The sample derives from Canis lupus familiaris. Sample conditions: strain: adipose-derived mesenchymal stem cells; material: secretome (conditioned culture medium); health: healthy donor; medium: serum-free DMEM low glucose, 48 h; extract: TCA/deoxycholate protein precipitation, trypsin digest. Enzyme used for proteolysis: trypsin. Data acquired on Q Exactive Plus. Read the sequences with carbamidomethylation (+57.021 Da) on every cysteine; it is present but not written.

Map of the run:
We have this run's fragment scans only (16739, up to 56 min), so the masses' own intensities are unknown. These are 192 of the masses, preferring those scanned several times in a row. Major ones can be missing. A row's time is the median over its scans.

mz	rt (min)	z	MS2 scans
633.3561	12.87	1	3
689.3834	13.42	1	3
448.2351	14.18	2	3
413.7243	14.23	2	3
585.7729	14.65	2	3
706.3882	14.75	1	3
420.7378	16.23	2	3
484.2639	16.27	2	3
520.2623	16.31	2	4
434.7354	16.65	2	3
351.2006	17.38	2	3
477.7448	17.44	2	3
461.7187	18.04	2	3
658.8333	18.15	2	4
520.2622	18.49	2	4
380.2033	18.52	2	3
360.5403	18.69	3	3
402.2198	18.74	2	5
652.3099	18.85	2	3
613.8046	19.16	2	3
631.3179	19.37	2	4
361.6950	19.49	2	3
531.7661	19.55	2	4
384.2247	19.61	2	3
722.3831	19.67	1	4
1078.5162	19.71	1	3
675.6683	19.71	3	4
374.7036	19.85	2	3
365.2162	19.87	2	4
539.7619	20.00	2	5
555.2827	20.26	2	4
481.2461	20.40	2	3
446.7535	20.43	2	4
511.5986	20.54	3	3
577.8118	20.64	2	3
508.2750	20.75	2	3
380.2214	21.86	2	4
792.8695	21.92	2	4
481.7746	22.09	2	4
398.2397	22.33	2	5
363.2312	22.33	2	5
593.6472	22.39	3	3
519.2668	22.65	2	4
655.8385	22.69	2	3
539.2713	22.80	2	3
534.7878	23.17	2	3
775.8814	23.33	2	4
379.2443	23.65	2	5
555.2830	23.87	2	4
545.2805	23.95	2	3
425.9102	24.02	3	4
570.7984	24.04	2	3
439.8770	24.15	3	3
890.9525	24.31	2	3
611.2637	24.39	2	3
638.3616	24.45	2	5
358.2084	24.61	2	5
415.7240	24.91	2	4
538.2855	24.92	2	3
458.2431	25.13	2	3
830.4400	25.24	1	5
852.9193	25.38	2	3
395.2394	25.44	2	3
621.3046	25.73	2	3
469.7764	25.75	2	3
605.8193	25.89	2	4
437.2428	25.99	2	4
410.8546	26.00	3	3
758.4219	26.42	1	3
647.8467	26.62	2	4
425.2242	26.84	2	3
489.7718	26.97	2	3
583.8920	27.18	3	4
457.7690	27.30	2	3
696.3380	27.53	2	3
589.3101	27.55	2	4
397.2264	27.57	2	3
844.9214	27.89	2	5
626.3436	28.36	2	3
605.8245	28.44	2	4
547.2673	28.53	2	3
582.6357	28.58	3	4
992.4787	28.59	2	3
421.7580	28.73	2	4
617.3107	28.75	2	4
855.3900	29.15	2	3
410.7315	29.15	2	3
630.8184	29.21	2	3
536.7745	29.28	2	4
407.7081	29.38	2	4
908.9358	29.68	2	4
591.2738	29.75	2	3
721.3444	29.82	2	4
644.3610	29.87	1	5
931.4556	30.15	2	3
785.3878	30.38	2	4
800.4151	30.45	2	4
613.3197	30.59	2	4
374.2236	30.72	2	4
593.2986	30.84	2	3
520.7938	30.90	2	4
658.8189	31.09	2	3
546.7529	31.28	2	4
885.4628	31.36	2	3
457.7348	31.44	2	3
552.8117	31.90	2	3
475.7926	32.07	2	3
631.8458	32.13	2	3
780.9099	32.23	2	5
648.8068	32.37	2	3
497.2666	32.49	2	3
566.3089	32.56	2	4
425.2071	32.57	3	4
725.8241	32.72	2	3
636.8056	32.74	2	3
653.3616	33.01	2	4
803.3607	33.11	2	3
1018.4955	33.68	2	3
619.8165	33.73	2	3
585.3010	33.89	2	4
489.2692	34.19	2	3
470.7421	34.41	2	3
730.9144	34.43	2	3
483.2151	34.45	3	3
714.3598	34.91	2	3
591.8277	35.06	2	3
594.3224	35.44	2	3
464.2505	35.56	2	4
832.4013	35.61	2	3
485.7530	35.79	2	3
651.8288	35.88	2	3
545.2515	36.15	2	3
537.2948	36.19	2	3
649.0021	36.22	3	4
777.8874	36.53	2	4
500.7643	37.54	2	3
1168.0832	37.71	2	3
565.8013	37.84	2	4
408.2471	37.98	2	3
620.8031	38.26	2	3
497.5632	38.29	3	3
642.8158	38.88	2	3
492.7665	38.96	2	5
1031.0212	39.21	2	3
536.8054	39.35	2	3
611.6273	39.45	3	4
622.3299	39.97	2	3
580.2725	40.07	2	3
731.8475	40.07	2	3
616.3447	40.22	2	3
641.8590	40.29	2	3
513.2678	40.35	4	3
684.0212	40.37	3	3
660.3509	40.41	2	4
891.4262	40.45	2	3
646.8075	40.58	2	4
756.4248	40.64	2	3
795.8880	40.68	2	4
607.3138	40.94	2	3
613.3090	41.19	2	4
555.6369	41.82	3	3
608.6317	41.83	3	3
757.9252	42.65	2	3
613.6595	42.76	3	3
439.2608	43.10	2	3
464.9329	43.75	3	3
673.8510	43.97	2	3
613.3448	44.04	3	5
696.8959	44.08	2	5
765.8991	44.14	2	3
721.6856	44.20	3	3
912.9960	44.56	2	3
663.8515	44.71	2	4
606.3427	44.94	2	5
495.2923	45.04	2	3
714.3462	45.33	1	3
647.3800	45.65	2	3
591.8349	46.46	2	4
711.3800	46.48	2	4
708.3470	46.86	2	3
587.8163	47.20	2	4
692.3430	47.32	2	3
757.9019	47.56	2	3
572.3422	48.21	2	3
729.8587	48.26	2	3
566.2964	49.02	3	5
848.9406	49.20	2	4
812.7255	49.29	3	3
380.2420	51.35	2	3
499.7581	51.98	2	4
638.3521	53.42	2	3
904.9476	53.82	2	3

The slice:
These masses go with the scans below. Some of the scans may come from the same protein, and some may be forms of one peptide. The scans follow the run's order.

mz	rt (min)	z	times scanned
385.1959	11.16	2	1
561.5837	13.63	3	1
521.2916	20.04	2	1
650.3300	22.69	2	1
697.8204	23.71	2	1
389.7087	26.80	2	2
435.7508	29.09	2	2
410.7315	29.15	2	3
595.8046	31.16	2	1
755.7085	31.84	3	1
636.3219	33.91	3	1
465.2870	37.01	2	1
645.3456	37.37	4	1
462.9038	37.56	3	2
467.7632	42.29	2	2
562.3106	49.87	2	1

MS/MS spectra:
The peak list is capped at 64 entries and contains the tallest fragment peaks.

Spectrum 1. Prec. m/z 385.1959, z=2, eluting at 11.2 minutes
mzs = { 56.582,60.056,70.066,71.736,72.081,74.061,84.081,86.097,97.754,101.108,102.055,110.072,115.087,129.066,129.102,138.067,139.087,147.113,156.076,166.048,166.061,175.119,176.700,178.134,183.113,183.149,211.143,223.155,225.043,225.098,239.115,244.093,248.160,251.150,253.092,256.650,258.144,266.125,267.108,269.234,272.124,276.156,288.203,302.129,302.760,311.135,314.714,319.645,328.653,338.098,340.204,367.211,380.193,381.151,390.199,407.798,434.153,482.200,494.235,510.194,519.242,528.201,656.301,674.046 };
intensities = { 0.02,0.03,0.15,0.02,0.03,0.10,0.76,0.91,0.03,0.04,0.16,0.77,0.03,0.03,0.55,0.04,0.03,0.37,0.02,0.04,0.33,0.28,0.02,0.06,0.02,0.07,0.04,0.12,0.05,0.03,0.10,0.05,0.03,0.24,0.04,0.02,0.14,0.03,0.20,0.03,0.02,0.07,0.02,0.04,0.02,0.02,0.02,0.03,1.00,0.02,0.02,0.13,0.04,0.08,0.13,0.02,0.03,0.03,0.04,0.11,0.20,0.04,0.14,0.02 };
Ions assigned: y1 +K at 147.113 | y2 +E at 276.156 | y4 +GG at 390.199 | y5 +Q[Deamidated] at 519.242 | b2 +HL at 251.150 | b3 +Q[Deamidated] at 380.193 | b5 +GG at 494.235 | y1-H2O at 129.102 | y2-H2O at 258.144 | a2 at 223.155 | internal Q[Deamidated]GG at 244.093 | imm K-NH3 at 84.081 | imm L/I at 86.097 | imm K at 101.108 | imm E at 102.055 | imm H at 110.072
Peptide: HLQ[Deamidated]GGEK - 0.90
Source protein: Cell cycle and apoptosis regulator 2 (CCAR2, A0A8C0NWV8)

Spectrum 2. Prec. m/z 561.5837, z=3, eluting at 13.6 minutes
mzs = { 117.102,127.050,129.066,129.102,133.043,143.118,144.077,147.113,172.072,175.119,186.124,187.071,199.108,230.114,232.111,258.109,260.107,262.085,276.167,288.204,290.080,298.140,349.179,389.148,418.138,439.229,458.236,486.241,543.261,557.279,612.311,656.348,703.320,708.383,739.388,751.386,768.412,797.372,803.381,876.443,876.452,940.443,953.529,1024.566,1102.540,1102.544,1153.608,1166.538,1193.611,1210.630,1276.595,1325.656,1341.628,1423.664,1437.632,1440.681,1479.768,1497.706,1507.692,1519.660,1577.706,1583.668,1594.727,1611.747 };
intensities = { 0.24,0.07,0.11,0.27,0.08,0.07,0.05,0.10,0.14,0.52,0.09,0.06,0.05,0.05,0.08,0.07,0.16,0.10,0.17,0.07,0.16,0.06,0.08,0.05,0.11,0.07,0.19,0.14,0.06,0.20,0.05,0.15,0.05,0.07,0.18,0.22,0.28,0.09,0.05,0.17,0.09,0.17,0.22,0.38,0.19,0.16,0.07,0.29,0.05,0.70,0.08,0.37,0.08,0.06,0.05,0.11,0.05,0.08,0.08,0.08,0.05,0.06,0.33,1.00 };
Ions assigned: y1 +R at 175.119 | y3 +SS at 349.179 | y4 +H at 486.241 | y5 +A at 557.279 | y6 +V at 656.348 | y7 +M[Oxidation] at 803.381 | y8 +H at 940.443 | y10 +PE at 1166.538 | y13 +CEQ at 1583.668 | b2 +VC at 260.107 | b3 +E at 389.148 | y7-CH4SO at 739.388 | y8-CH4SO at 876.443 | y10-CH4SO at 1102.540 | y11-H2O at 1276.595 | y12-H2O++ at 703.320 | a2 at 232.111 | internal CEQ at 418.138 | imm C(cam) at 133.043
Peptide: VCEQPEHM[Oxidation]VAHSSR - 0.99
Source protein: Alpha-2-macroglobulin (A2M, A0A8C0PDB0)

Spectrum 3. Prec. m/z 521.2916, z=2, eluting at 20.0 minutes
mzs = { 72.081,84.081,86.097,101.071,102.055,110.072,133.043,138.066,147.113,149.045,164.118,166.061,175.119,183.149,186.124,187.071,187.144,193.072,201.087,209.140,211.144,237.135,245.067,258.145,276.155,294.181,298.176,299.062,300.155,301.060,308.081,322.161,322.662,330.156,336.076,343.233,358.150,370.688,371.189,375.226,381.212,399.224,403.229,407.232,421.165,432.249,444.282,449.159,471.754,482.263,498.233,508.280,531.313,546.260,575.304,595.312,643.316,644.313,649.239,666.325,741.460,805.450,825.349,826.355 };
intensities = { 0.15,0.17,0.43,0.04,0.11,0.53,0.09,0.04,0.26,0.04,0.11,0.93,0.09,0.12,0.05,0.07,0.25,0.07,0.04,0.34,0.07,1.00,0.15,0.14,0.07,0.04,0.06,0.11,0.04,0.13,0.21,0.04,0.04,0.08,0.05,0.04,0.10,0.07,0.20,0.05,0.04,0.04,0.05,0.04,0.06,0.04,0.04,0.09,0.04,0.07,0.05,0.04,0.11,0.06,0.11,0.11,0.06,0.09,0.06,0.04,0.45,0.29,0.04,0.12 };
Ions assigned: y1 +K at 147.113 | y3 +M[Oxidation]I at 407.232 | y4 +T at 508.280 | y5 +S at 595.312 | y7 +PI at 805.450 | y7++ at 403.229 | y8++ +H at 471.754 | b2 +VH at 237.135 | y3-CH4SO at 343.233 | y4-CH4SO at 444.282 | y5-CH4SO at 531.313 | a2 at 209.140 | internal PIS at 298.176 | internal PIST at 399.224 | internal PISTM[Oxidation] at 546.260 | imm V at 72.081 | imm K-NH3 at 84.081 | imm L/I at 86.097 | imm H at 110.072
Peptide: VHPISTM[Oxidation]IK - 0.99
Source protein: L-lactate dehydrogenase (LDHA, A0A8C0PCN9)

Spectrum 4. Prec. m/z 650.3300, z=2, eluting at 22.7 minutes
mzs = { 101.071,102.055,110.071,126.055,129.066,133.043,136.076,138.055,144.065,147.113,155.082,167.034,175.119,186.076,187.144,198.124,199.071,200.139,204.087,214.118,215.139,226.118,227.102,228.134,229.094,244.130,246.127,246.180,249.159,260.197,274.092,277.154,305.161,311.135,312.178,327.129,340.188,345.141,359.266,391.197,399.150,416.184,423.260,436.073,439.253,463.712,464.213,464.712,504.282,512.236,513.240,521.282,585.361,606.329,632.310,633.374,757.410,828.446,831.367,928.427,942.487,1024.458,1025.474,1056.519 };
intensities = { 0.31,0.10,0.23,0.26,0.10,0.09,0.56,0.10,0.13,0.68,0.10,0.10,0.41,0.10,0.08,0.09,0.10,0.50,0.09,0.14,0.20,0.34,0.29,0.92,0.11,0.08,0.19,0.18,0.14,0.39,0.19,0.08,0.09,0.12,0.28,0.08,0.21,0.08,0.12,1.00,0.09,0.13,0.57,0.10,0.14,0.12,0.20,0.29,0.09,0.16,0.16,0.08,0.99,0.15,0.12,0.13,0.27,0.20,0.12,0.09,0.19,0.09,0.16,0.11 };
Ions assigned: y1 +K at 147.113 | y2 +V at 246.180 | y3 +I at 359.266 | y5 +PE at 585.361 | y7 +GD at 757.410 | y8 +A at 828.446 | y9 +N at 942.487 | b3 +GSV at 244.130 | b3-H2O at 226.118 | internal PEI at 340.188 | internal GDPE at 399.150 | internal PEIV at 439.253 | imm E at 102.055
Peptide: GSVNNAGDPEIVK - 0.99
Source protein: Nardilysin (NRDC, A0A8C0MU22)

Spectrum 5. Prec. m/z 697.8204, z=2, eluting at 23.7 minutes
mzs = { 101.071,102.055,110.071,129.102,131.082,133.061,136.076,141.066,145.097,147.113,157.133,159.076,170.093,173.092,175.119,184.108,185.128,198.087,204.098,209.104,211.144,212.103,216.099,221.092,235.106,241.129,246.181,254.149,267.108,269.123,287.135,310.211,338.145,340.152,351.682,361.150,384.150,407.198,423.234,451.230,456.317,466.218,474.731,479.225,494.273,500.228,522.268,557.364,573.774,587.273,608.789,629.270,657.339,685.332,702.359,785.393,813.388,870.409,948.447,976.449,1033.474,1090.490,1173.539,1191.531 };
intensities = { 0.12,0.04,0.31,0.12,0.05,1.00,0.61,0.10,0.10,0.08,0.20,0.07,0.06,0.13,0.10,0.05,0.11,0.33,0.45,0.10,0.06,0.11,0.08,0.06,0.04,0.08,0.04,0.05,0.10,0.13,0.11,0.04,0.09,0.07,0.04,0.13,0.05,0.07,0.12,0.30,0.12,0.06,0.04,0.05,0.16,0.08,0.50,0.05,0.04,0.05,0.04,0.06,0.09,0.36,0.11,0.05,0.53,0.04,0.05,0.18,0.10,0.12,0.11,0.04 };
Ions assigned: nothing assigned
Peptide: none found

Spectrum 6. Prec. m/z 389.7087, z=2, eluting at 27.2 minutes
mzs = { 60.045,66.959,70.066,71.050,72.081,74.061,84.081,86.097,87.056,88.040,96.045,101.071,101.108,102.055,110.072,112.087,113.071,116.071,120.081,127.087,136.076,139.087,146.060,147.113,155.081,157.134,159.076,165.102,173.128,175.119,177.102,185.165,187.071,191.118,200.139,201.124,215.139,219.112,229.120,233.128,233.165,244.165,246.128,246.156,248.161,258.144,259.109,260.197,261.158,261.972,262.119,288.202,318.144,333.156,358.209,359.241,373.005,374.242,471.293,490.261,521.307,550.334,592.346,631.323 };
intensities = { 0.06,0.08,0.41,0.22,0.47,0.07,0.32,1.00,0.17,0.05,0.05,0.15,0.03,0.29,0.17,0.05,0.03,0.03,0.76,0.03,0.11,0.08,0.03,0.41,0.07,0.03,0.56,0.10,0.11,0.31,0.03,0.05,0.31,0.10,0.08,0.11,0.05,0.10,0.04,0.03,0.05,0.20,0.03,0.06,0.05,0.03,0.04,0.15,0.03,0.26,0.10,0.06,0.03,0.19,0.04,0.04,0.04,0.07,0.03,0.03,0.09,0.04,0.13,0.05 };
Ions assigned: y1 +K at 147.113 | y2 +L at 260.197 | y3 +N at 374.242 | y4 +F at 521.307 | y4++ at 261.158 | y5 +A at 592.346 | b2 +GE at 187.071 | a2 at 159.076 | internal AFN at 333.156 | imm K-NH3 at 84.081 | imm L/I at 86.097 | imm N at 87.056 | imm K at 101.108 | imm E at 102.055 | imm F at 120.081
Peptide: GEAFNLK - 0.70
Source protein: Alpha-2-macroglobulin (A2M, A0A8C0PDB0), if the peptide is right

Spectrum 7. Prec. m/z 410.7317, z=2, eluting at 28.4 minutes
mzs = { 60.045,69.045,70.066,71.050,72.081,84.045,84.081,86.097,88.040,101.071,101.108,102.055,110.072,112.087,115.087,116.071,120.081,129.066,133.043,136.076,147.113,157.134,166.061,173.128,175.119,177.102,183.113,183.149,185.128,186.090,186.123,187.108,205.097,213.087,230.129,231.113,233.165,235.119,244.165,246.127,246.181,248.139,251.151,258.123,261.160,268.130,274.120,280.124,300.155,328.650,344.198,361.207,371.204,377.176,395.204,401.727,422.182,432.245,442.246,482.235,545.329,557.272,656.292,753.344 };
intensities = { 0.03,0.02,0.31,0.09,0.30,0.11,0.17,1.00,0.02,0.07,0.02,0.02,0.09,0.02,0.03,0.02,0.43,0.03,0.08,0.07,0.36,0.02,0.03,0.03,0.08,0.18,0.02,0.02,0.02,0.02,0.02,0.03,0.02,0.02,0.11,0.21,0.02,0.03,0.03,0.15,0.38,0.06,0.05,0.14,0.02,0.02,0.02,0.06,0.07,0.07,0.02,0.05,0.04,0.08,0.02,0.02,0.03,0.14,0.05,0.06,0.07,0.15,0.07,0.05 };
Ions assigned: y1 +K at 147.113 | y2 +V at 246.181 | y3 +D at 361.207 | y4 +A at 432.245 | y5 +I at 545.329 | b2-H2O at 258.123 | b3-H2O at 371.204 | b4-H2O at 442.246 | b5-H2O at 557.272 | a1 at 101.071 | a2 at 248.139 | precursor-H2O++ at 401.727 | internal IA-CO at 157.134 | internal IA at 185.128 | internal FI-CO at 233.165 | internal FI at 261.160 | internal IAD at 300.155 | imm V at 72.081 | imm Q-NH3 at 84.045 | imm K-NH3 at 84.081 | imm L/I at 86.097 | imm D at 88.040 | imm K at 101.108 | imm F at 120.081
Peptide: QFIADVK - 0.99
Source protein: Protein SGT1 homolog (SUGT1, A0A8I3ND03)

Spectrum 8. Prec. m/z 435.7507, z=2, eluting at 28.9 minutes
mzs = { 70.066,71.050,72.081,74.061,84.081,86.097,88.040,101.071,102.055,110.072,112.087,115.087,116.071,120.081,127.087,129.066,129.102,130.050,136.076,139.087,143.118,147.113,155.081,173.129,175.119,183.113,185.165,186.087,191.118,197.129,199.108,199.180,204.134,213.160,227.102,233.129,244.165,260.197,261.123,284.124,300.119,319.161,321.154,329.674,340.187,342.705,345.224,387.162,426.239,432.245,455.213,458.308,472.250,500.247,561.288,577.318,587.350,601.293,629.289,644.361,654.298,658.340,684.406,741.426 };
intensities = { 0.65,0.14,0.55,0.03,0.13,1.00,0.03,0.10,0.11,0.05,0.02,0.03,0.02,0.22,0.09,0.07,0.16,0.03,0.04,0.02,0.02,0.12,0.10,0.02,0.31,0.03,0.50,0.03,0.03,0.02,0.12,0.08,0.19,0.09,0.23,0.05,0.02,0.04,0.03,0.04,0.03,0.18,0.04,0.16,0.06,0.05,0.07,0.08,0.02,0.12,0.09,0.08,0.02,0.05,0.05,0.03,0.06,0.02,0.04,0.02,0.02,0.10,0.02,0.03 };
Ions assigned: y1 +R at 175.119 | y3 +GL at 345.224 | y4 +L at 458.308 | y5 +E at 587.350 | y6 +P at 684.406 | y6++ at 342.705 | y7 +G at 741.426 | b2 +GA at 129.066 | b3 +G at 186.087 | a2 at 101.071 | precursor-H2O++ at 426.239 | internal GPE at 284.124 | internal PEL at 340.187 | imm P at 70.066 | imm L/I at 86.097 | imm E at 102.055 | imm R-NH3 at 112.087
Peptide: GAGPELGLR selected as M+1 - 0.65
Source protein: Aldehyde dehydrogenase 16 family member A1 (ALDH16A1, A0A8C0LVR1), if the peptide is right

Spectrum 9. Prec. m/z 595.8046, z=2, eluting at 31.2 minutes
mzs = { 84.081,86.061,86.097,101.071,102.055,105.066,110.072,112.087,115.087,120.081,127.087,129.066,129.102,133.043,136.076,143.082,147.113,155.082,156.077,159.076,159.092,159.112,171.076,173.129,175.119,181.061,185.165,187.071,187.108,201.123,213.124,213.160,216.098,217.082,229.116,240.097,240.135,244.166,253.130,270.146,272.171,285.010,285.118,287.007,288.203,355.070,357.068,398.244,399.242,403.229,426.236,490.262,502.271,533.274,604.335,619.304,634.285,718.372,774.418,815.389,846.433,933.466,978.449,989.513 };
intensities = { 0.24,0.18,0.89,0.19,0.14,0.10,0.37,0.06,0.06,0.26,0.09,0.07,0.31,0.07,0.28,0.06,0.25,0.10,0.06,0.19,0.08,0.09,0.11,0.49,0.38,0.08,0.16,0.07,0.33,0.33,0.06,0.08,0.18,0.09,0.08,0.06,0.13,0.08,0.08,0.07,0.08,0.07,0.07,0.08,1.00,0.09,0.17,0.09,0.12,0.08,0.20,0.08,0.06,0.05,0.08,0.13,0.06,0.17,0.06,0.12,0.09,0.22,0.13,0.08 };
Ions assigned: y1 +R at 175.119 | y2 +L at 288.203 | y3 +D at 403.229 | y4 +S at 490.262 | y5 +E at 619.304 | y6 +V at 718.372 | y7 +Q at 846.433 | y8 +S at 933.466 | b2 +AS at 159.076 | b3-H2O at 240.135 | imm L/I at 86.097 | imm Q at 101.071 | imm E at 102.055 | imm R-NH3 at 112.087
Peptide: ASVSQVESDLR - 0.99
Source protein: Cytoskeleton associated protein 4 (A0A8C0M8J0)

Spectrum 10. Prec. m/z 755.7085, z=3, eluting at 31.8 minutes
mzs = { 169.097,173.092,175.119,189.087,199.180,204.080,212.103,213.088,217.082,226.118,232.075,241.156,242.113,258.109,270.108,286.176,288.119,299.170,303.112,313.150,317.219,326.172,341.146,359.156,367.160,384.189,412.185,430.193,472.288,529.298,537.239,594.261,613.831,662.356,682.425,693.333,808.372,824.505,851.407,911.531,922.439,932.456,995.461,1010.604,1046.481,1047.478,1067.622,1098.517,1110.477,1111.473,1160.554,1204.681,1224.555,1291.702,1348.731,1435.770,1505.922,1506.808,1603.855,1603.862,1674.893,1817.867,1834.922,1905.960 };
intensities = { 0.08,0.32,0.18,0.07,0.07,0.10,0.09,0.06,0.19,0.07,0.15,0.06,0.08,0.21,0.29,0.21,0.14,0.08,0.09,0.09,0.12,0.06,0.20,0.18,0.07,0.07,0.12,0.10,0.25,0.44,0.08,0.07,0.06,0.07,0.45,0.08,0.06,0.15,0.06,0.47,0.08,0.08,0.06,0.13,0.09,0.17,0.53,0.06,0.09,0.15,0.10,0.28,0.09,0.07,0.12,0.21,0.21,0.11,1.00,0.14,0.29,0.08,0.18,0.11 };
Ions assigned: y1 +R at 175.119 | y4 +PLS at 472.288 | y6 +PL at 682.425 | y8 +AA at 824.505 | y9 +S at 911.531 | y10 +V at 1010.604 | y11 +G at 1067.622 | y12 +H at 1204.681 | y13 +S at 1291.702 | y14 +G at 1348.731 | y15 +S at 1435.770 | y16 +A at 1506.808 | y17 +P at 1603.855 | y18 +A at 1674.893 | y19 +C at 1834.922 | y20 +A at 1905.960 | b3 +AAD at 258.109 | b4 +T at 359.156 | b5 +A at 430.193 | b4-H2O at 341.146 | b5-H2O at 412.185 | internal AP at 169.097 | internal TA at 173.092 | internal DT-CO at 189.087 | internal AC-CO at 204.080 | internal DT at 217.082 | internal AC at 232.075 | internal ADT-H2O at 270.108 | internal ADT at 288.119 | internal ACA at 303.112 | internal PASG at 313.150 | internal PASGSH at 537.239
Peptide: AADTACAPASGSHGVSAAPLPLSR selected as M+1 - 0.99
Source protein: Fibronectin type-III domain-containing protein (A0A8C0PE50)

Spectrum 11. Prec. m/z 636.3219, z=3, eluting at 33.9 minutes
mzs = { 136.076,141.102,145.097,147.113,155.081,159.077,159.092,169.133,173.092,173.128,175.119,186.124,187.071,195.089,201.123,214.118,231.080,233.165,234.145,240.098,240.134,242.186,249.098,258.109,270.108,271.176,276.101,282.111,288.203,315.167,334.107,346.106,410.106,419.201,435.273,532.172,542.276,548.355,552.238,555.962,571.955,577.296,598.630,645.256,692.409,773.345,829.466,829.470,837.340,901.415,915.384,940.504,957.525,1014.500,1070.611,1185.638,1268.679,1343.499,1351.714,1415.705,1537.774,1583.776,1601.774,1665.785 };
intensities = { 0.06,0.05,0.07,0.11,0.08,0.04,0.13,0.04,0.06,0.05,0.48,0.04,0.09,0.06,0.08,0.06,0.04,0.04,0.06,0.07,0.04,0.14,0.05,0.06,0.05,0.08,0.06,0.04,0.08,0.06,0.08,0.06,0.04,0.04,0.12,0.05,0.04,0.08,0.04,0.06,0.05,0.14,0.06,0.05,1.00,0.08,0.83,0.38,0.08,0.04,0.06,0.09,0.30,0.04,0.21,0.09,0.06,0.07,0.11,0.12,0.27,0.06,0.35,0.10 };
Ions assigned: y1 +R at 175.119 | y2 +L at 288.203 | y3 +F at 435.273 | y4 +L at 548.355 | y6 +GS at 692.409 | y7 +H at 829.466 | y8 +Q at 957.525 | y9 +L at 1070.611 | y10 +D at 1185.638 | y14 at 1665.785 | y15+++ +K at 598.630 | b2 +LK at 242.186 | y2-NH3 at 271.176 | y8-NH3 at 940.504 | y11-CH4SO at 1268.679 | y12-CH4SO at 1415.705 | y14-CH4SO at 1601.774 | b3-H2O++ at 141.102 | b7-CH4SO at 773.345 | internal GE-CO at 159.077 | internal SL-CO at 173.128 | internal KG at 186.124 | internal GE at 187.071 | internal HG at 195.089 | internal SL at 201.123 | internal KGE at 315.167 | internal GEM[Oxidation] at 334.107 | internal M[Oxidation]M[Oxidation]D at 410.106
Peptide: LKGEM[Oxidation]M[Oxidation]DLQHGSLFLR - 0.99
Source protein: L-lactate dehydrogenase (LDHA, A0A8C0PCN9)

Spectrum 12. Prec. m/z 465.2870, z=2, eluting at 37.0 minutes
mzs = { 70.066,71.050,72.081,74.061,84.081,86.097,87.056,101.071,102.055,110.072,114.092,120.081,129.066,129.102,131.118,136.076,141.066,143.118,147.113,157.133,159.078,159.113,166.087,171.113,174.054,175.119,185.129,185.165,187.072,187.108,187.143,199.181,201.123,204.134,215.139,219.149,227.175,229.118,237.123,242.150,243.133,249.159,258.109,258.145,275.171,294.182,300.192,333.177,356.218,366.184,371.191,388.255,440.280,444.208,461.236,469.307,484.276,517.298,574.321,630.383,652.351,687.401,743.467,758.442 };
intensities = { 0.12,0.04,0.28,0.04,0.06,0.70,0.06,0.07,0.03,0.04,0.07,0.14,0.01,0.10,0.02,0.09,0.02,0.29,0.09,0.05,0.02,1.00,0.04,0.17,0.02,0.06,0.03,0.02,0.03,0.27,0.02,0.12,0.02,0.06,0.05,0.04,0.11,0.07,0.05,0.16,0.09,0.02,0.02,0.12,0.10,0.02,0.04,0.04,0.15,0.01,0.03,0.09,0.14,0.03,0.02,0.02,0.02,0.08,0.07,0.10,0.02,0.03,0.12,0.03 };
Ions assigned: y1 +K at 147.113 | y2 +Q at 275.171 | y3 +I at 388.255 | y4 +E at 517.298 | y5 +L at 630.383 | y6 +L at 743.467 | b2 +SV at 187.108 | b3 +L at 300.192 | y1-H2O at 129.102 | y2-NH3 at 258.145 | a2 at 159.113 | internal LL-CO at 199.181 | internal LE-CO at 215.139 | internal LL at 227.175 | internal IQ at 242.150 | internal LE at 243.133 | internal LLE at 356.218 | internal EIQ at 371.191 | internal LEIQ at 484.276 | imm V at 72.081 | imm K-NH3 at 84.081 | imm L/I at 86.097 | imm Q at 101.071 | imm E at 102.055
Peptide: SVLLEIQK - 0.99
Source protein: Phosphoserine aminotransferase (PSAT1, A0A8P0S7H0)

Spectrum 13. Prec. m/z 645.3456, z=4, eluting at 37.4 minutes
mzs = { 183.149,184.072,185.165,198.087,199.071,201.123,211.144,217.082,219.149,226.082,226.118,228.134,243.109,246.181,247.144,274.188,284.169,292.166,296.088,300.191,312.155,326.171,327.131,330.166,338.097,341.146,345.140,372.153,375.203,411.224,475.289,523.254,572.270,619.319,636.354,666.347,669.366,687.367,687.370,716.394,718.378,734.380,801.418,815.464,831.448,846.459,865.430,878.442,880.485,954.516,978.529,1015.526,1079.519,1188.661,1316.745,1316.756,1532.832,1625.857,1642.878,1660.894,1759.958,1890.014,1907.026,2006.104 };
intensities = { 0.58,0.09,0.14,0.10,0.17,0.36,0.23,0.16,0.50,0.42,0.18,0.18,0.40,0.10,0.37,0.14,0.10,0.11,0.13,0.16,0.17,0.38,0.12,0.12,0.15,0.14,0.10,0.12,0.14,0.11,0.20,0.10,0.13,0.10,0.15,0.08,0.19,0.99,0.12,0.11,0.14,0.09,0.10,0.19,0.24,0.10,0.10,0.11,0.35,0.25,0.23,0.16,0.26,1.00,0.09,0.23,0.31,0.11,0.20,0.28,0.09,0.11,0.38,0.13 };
Ions assigned: y2 +VK at 246.181 | y4 +QT at 475.289 | y6 +PD at 687.367 | y7 +K at 815.464 | y8 +Y at 978.529 | y10 +PI at 1188.661 | y11 +K at 1316.756 | y12++ +D at 716.394 | y13 +T at 1532.832 | y14 +Q at 1660.894 | y15 +V at 1759.958 | y15++ at 880.485 | y16 +F at 1907.026 | y16+++ at 636.354 | y17 +V at 2006.104 | y17+++ at 669.366 | b2 +NQ at 243.109 | b3 +E at 372.153 | b5 +SL at 572.270 | y14-H2O at 1642.878 | y16-NH3 at 1890.014 | b2-NH3 at 226.082 | internal PI-CO at 183.149 | internal ES-H2O at 199.071 | internal SL at 201.123 | internal PI at 211.144 | internal ES at 217.082 | internal VF-CO at 219.149 | internal VQ at 228.134 | internal VF at 247.144 | internal YK at 292.166 | internal SLV at 300.191 | internal ESL-H2O at 312.155 | internal QES-H2O at 327.131 | internal ESL at 330.166 | internal PDQ at 341.146 | internal QES at 345.140 | internal FVQ at 375.203
Peptide: NQESLVFVQTDKPIYKPDQTVK selected as M+1 - 0.99
Source protein: Alpha-2-macroglobulin (A2M, A0A8C0PDB0)

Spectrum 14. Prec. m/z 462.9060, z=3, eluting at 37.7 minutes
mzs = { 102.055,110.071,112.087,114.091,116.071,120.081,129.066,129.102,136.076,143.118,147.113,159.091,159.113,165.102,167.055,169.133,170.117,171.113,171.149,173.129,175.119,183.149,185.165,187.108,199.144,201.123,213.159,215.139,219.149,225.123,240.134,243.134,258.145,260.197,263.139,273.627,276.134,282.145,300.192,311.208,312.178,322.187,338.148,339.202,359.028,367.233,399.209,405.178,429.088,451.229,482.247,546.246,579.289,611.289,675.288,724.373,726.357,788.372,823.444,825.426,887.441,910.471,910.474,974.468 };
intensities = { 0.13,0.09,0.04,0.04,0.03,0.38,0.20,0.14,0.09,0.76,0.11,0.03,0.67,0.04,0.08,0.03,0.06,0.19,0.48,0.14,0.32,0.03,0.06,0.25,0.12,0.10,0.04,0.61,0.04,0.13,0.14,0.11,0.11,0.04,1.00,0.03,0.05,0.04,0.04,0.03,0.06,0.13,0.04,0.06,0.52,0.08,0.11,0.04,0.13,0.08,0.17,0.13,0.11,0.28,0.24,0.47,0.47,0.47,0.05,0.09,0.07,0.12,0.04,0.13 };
Ions assigned: y1 +R at 175.119 | y2 +H at 312.178 | y3 +S at 399.209 | y4 +M[Oxidation] at 546.246 | y4++ at 273.627 | y5 +E at 675.288 | y5++ at 338.148 | y6 +L at 788.372 | y7 +V at 887.441 | y8 +S at 974.468 | b2 +EI at 243.134 | y4-CH4SO at 482.247 | y5-CH4SO at 611.289 | y6-CH4SO at 724.373 | y7-CH4SO at 823.444 | y8-CH4SO at 910.474 | b2-H2O at 225.123 | b3-H2O at 282.145 | a1 at 102.055 | a2 at 215.139 | internal GIS-H2O at 240.134 | internal GIS at 258.145 | internal ISV at 300.192 | imm H at 110.071 | imm R-NH3 at 112.087
Peptide: EIGISVLEM[Oxidation]SHR - 0.99
Source protein: Phosphoserine aminotransferase (PSAT1, A0A8P0S7H0)
Apparently also in the isolation window: VVFQEFR (2+), giving b2 at 199.144 | y2 at 322.187 | y3 at 451.229 | y4 at 579.289 | y5 at 726.357 | y6 at 825.426

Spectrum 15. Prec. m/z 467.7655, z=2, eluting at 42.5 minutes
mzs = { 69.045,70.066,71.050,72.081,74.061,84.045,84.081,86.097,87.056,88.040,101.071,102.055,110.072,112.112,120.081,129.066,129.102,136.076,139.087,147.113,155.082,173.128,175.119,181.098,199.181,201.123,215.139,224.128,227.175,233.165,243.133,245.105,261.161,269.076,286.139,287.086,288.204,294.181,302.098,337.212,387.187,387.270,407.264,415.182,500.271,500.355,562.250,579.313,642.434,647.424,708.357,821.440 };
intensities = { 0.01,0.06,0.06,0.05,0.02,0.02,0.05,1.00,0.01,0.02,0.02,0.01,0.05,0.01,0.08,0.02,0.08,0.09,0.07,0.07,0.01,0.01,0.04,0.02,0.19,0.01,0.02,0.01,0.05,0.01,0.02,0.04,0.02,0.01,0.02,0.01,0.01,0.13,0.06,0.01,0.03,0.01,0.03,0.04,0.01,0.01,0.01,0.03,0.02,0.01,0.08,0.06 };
Ions assigned: y1 +K at 147.113 | y2 +F at 294.181 | y3 +I at 407.264 | y5 +GD at 579.313 | y6 +E at 708.357 | y7 +L at 821.440 | b2 +IL at 227.175 | y1-H2O at 129.102 | a2 at 199.181 | internal LE-CO at 215.139 | internal IF-CO at 233.165 | internal LE at 243.133 | internal IF at 261.161 | internal GDI at 286.139 | internal EGD at 302.098 | internal LEGD at 415.182 | imm E-H2O at 84.045 | imm K-NH3 at 84.081 | imm L/I at 86.097 | imm D at 88.040 | imm E at 102.055 | imm F at 120.081
Peptide: ILEGDIFK - 0.70 / ILEVEGFK - 0.25
Source protein: Fibronectin type-III domain-containing protein (A0A8C0PE50), if the peptide is right

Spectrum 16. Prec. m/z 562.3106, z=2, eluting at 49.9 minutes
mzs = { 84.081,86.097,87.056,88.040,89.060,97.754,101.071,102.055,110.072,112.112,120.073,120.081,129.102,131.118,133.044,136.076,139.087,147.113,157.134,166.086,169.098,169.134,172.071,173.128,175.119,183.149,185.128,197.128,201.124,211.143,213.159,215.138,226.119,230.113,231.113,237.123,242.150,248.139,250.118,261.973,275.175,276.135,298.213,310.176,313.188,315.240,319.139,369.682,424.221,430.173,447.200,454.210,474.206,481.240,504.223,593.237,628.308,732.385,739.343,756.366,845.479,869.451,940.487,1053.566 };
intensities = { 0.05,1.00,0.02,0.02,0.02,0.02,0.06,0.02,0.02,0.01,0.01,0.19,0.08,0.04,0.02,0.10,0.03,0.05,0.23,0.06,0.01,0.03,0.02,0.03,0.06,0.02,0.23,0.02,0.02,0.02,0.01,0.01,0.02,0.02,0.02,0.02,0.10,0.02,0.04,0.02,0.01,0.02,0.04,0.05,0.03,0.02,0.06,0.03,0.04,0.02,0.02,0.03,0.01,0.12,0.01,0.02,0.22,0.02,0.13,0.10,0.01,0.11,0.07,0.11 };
Ions assigned: nothing assigned
Peptide: no peptide assigned

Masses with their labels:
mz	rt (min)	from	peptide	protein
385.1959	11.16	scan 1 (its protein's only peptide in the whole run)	HLQ[Deamidated]GGEK	CCAR2 (rests on one peptide)
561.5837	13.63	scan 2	VCEQPEHM[Oxidation]VAHSSR	A2M
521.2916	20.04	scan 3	VHPISTM[Oxidation]IK	LDHA
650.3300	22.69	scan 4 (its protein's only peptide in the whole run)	GSVNNAGDPEIVK	NRDC (rests on one peptide)
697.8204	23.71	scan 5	unlabelled	-
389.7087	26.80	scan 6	GEAFNLK (uncertain)	A2M, if the peptide is right
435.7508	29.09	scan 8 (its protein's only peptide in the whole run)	GAGPELGLR selected as M+1 (uncertain)	ALDH16A1, if the peptide is right (rests on one peptide)
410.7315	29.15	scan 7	QFIADVK	SUGT1
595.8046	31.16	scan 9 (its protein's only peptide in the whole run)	ASVSQVESDLR	Cytoskeleton associated protein 4 (A0A8C0M8J0) (rests on one peptide)
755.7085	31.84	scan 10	AADTACAPASGSHGVSAAPLPLSR selected as M+1	Fibronectin type-III domain-containing protein (A0A8C0PE50)
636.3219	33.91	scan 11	LKGEM[Oxidation]M[Oxidation]DLQHGSLFLR	LDHA
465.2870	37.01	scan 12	SVLLEIQK	PSAT1
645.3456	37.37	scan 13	NQESLVFVQTDKPIYKPDQTVK selected as M+1	A2M
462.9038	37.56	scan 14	EIGISVLEM[Oxidation]SHR	PSAT1
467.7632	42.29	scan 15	ILEGDIFK (uncertain)	Fibronectin type-III domain-containing protein (A0A8C0PE50), if the peptide is right
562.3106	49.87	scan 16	unlabelled	-

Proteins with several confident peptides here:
- Scans 2 and 13: 2 peptides of Alpha-2-macroglobulin (A2M, A0A8C0PDB0). These scans cover residues 124-145 and 690-703 of its 1475 residues. Scan 6 may belong here too.
- Scans 3 and 11: 2 peptides of L-lactate dehydrogenase (LDHA, A0A8C0PCN9). These scans cover residues 117-132 and 329-337 of its 391 residues.
- Scans 12 and 14: 2 peptides of Phosphoserine aminotransferase (PSAT1, A0A8P0S7H0). These scans cover residues 84-91 and 98-109 of its 434 residues.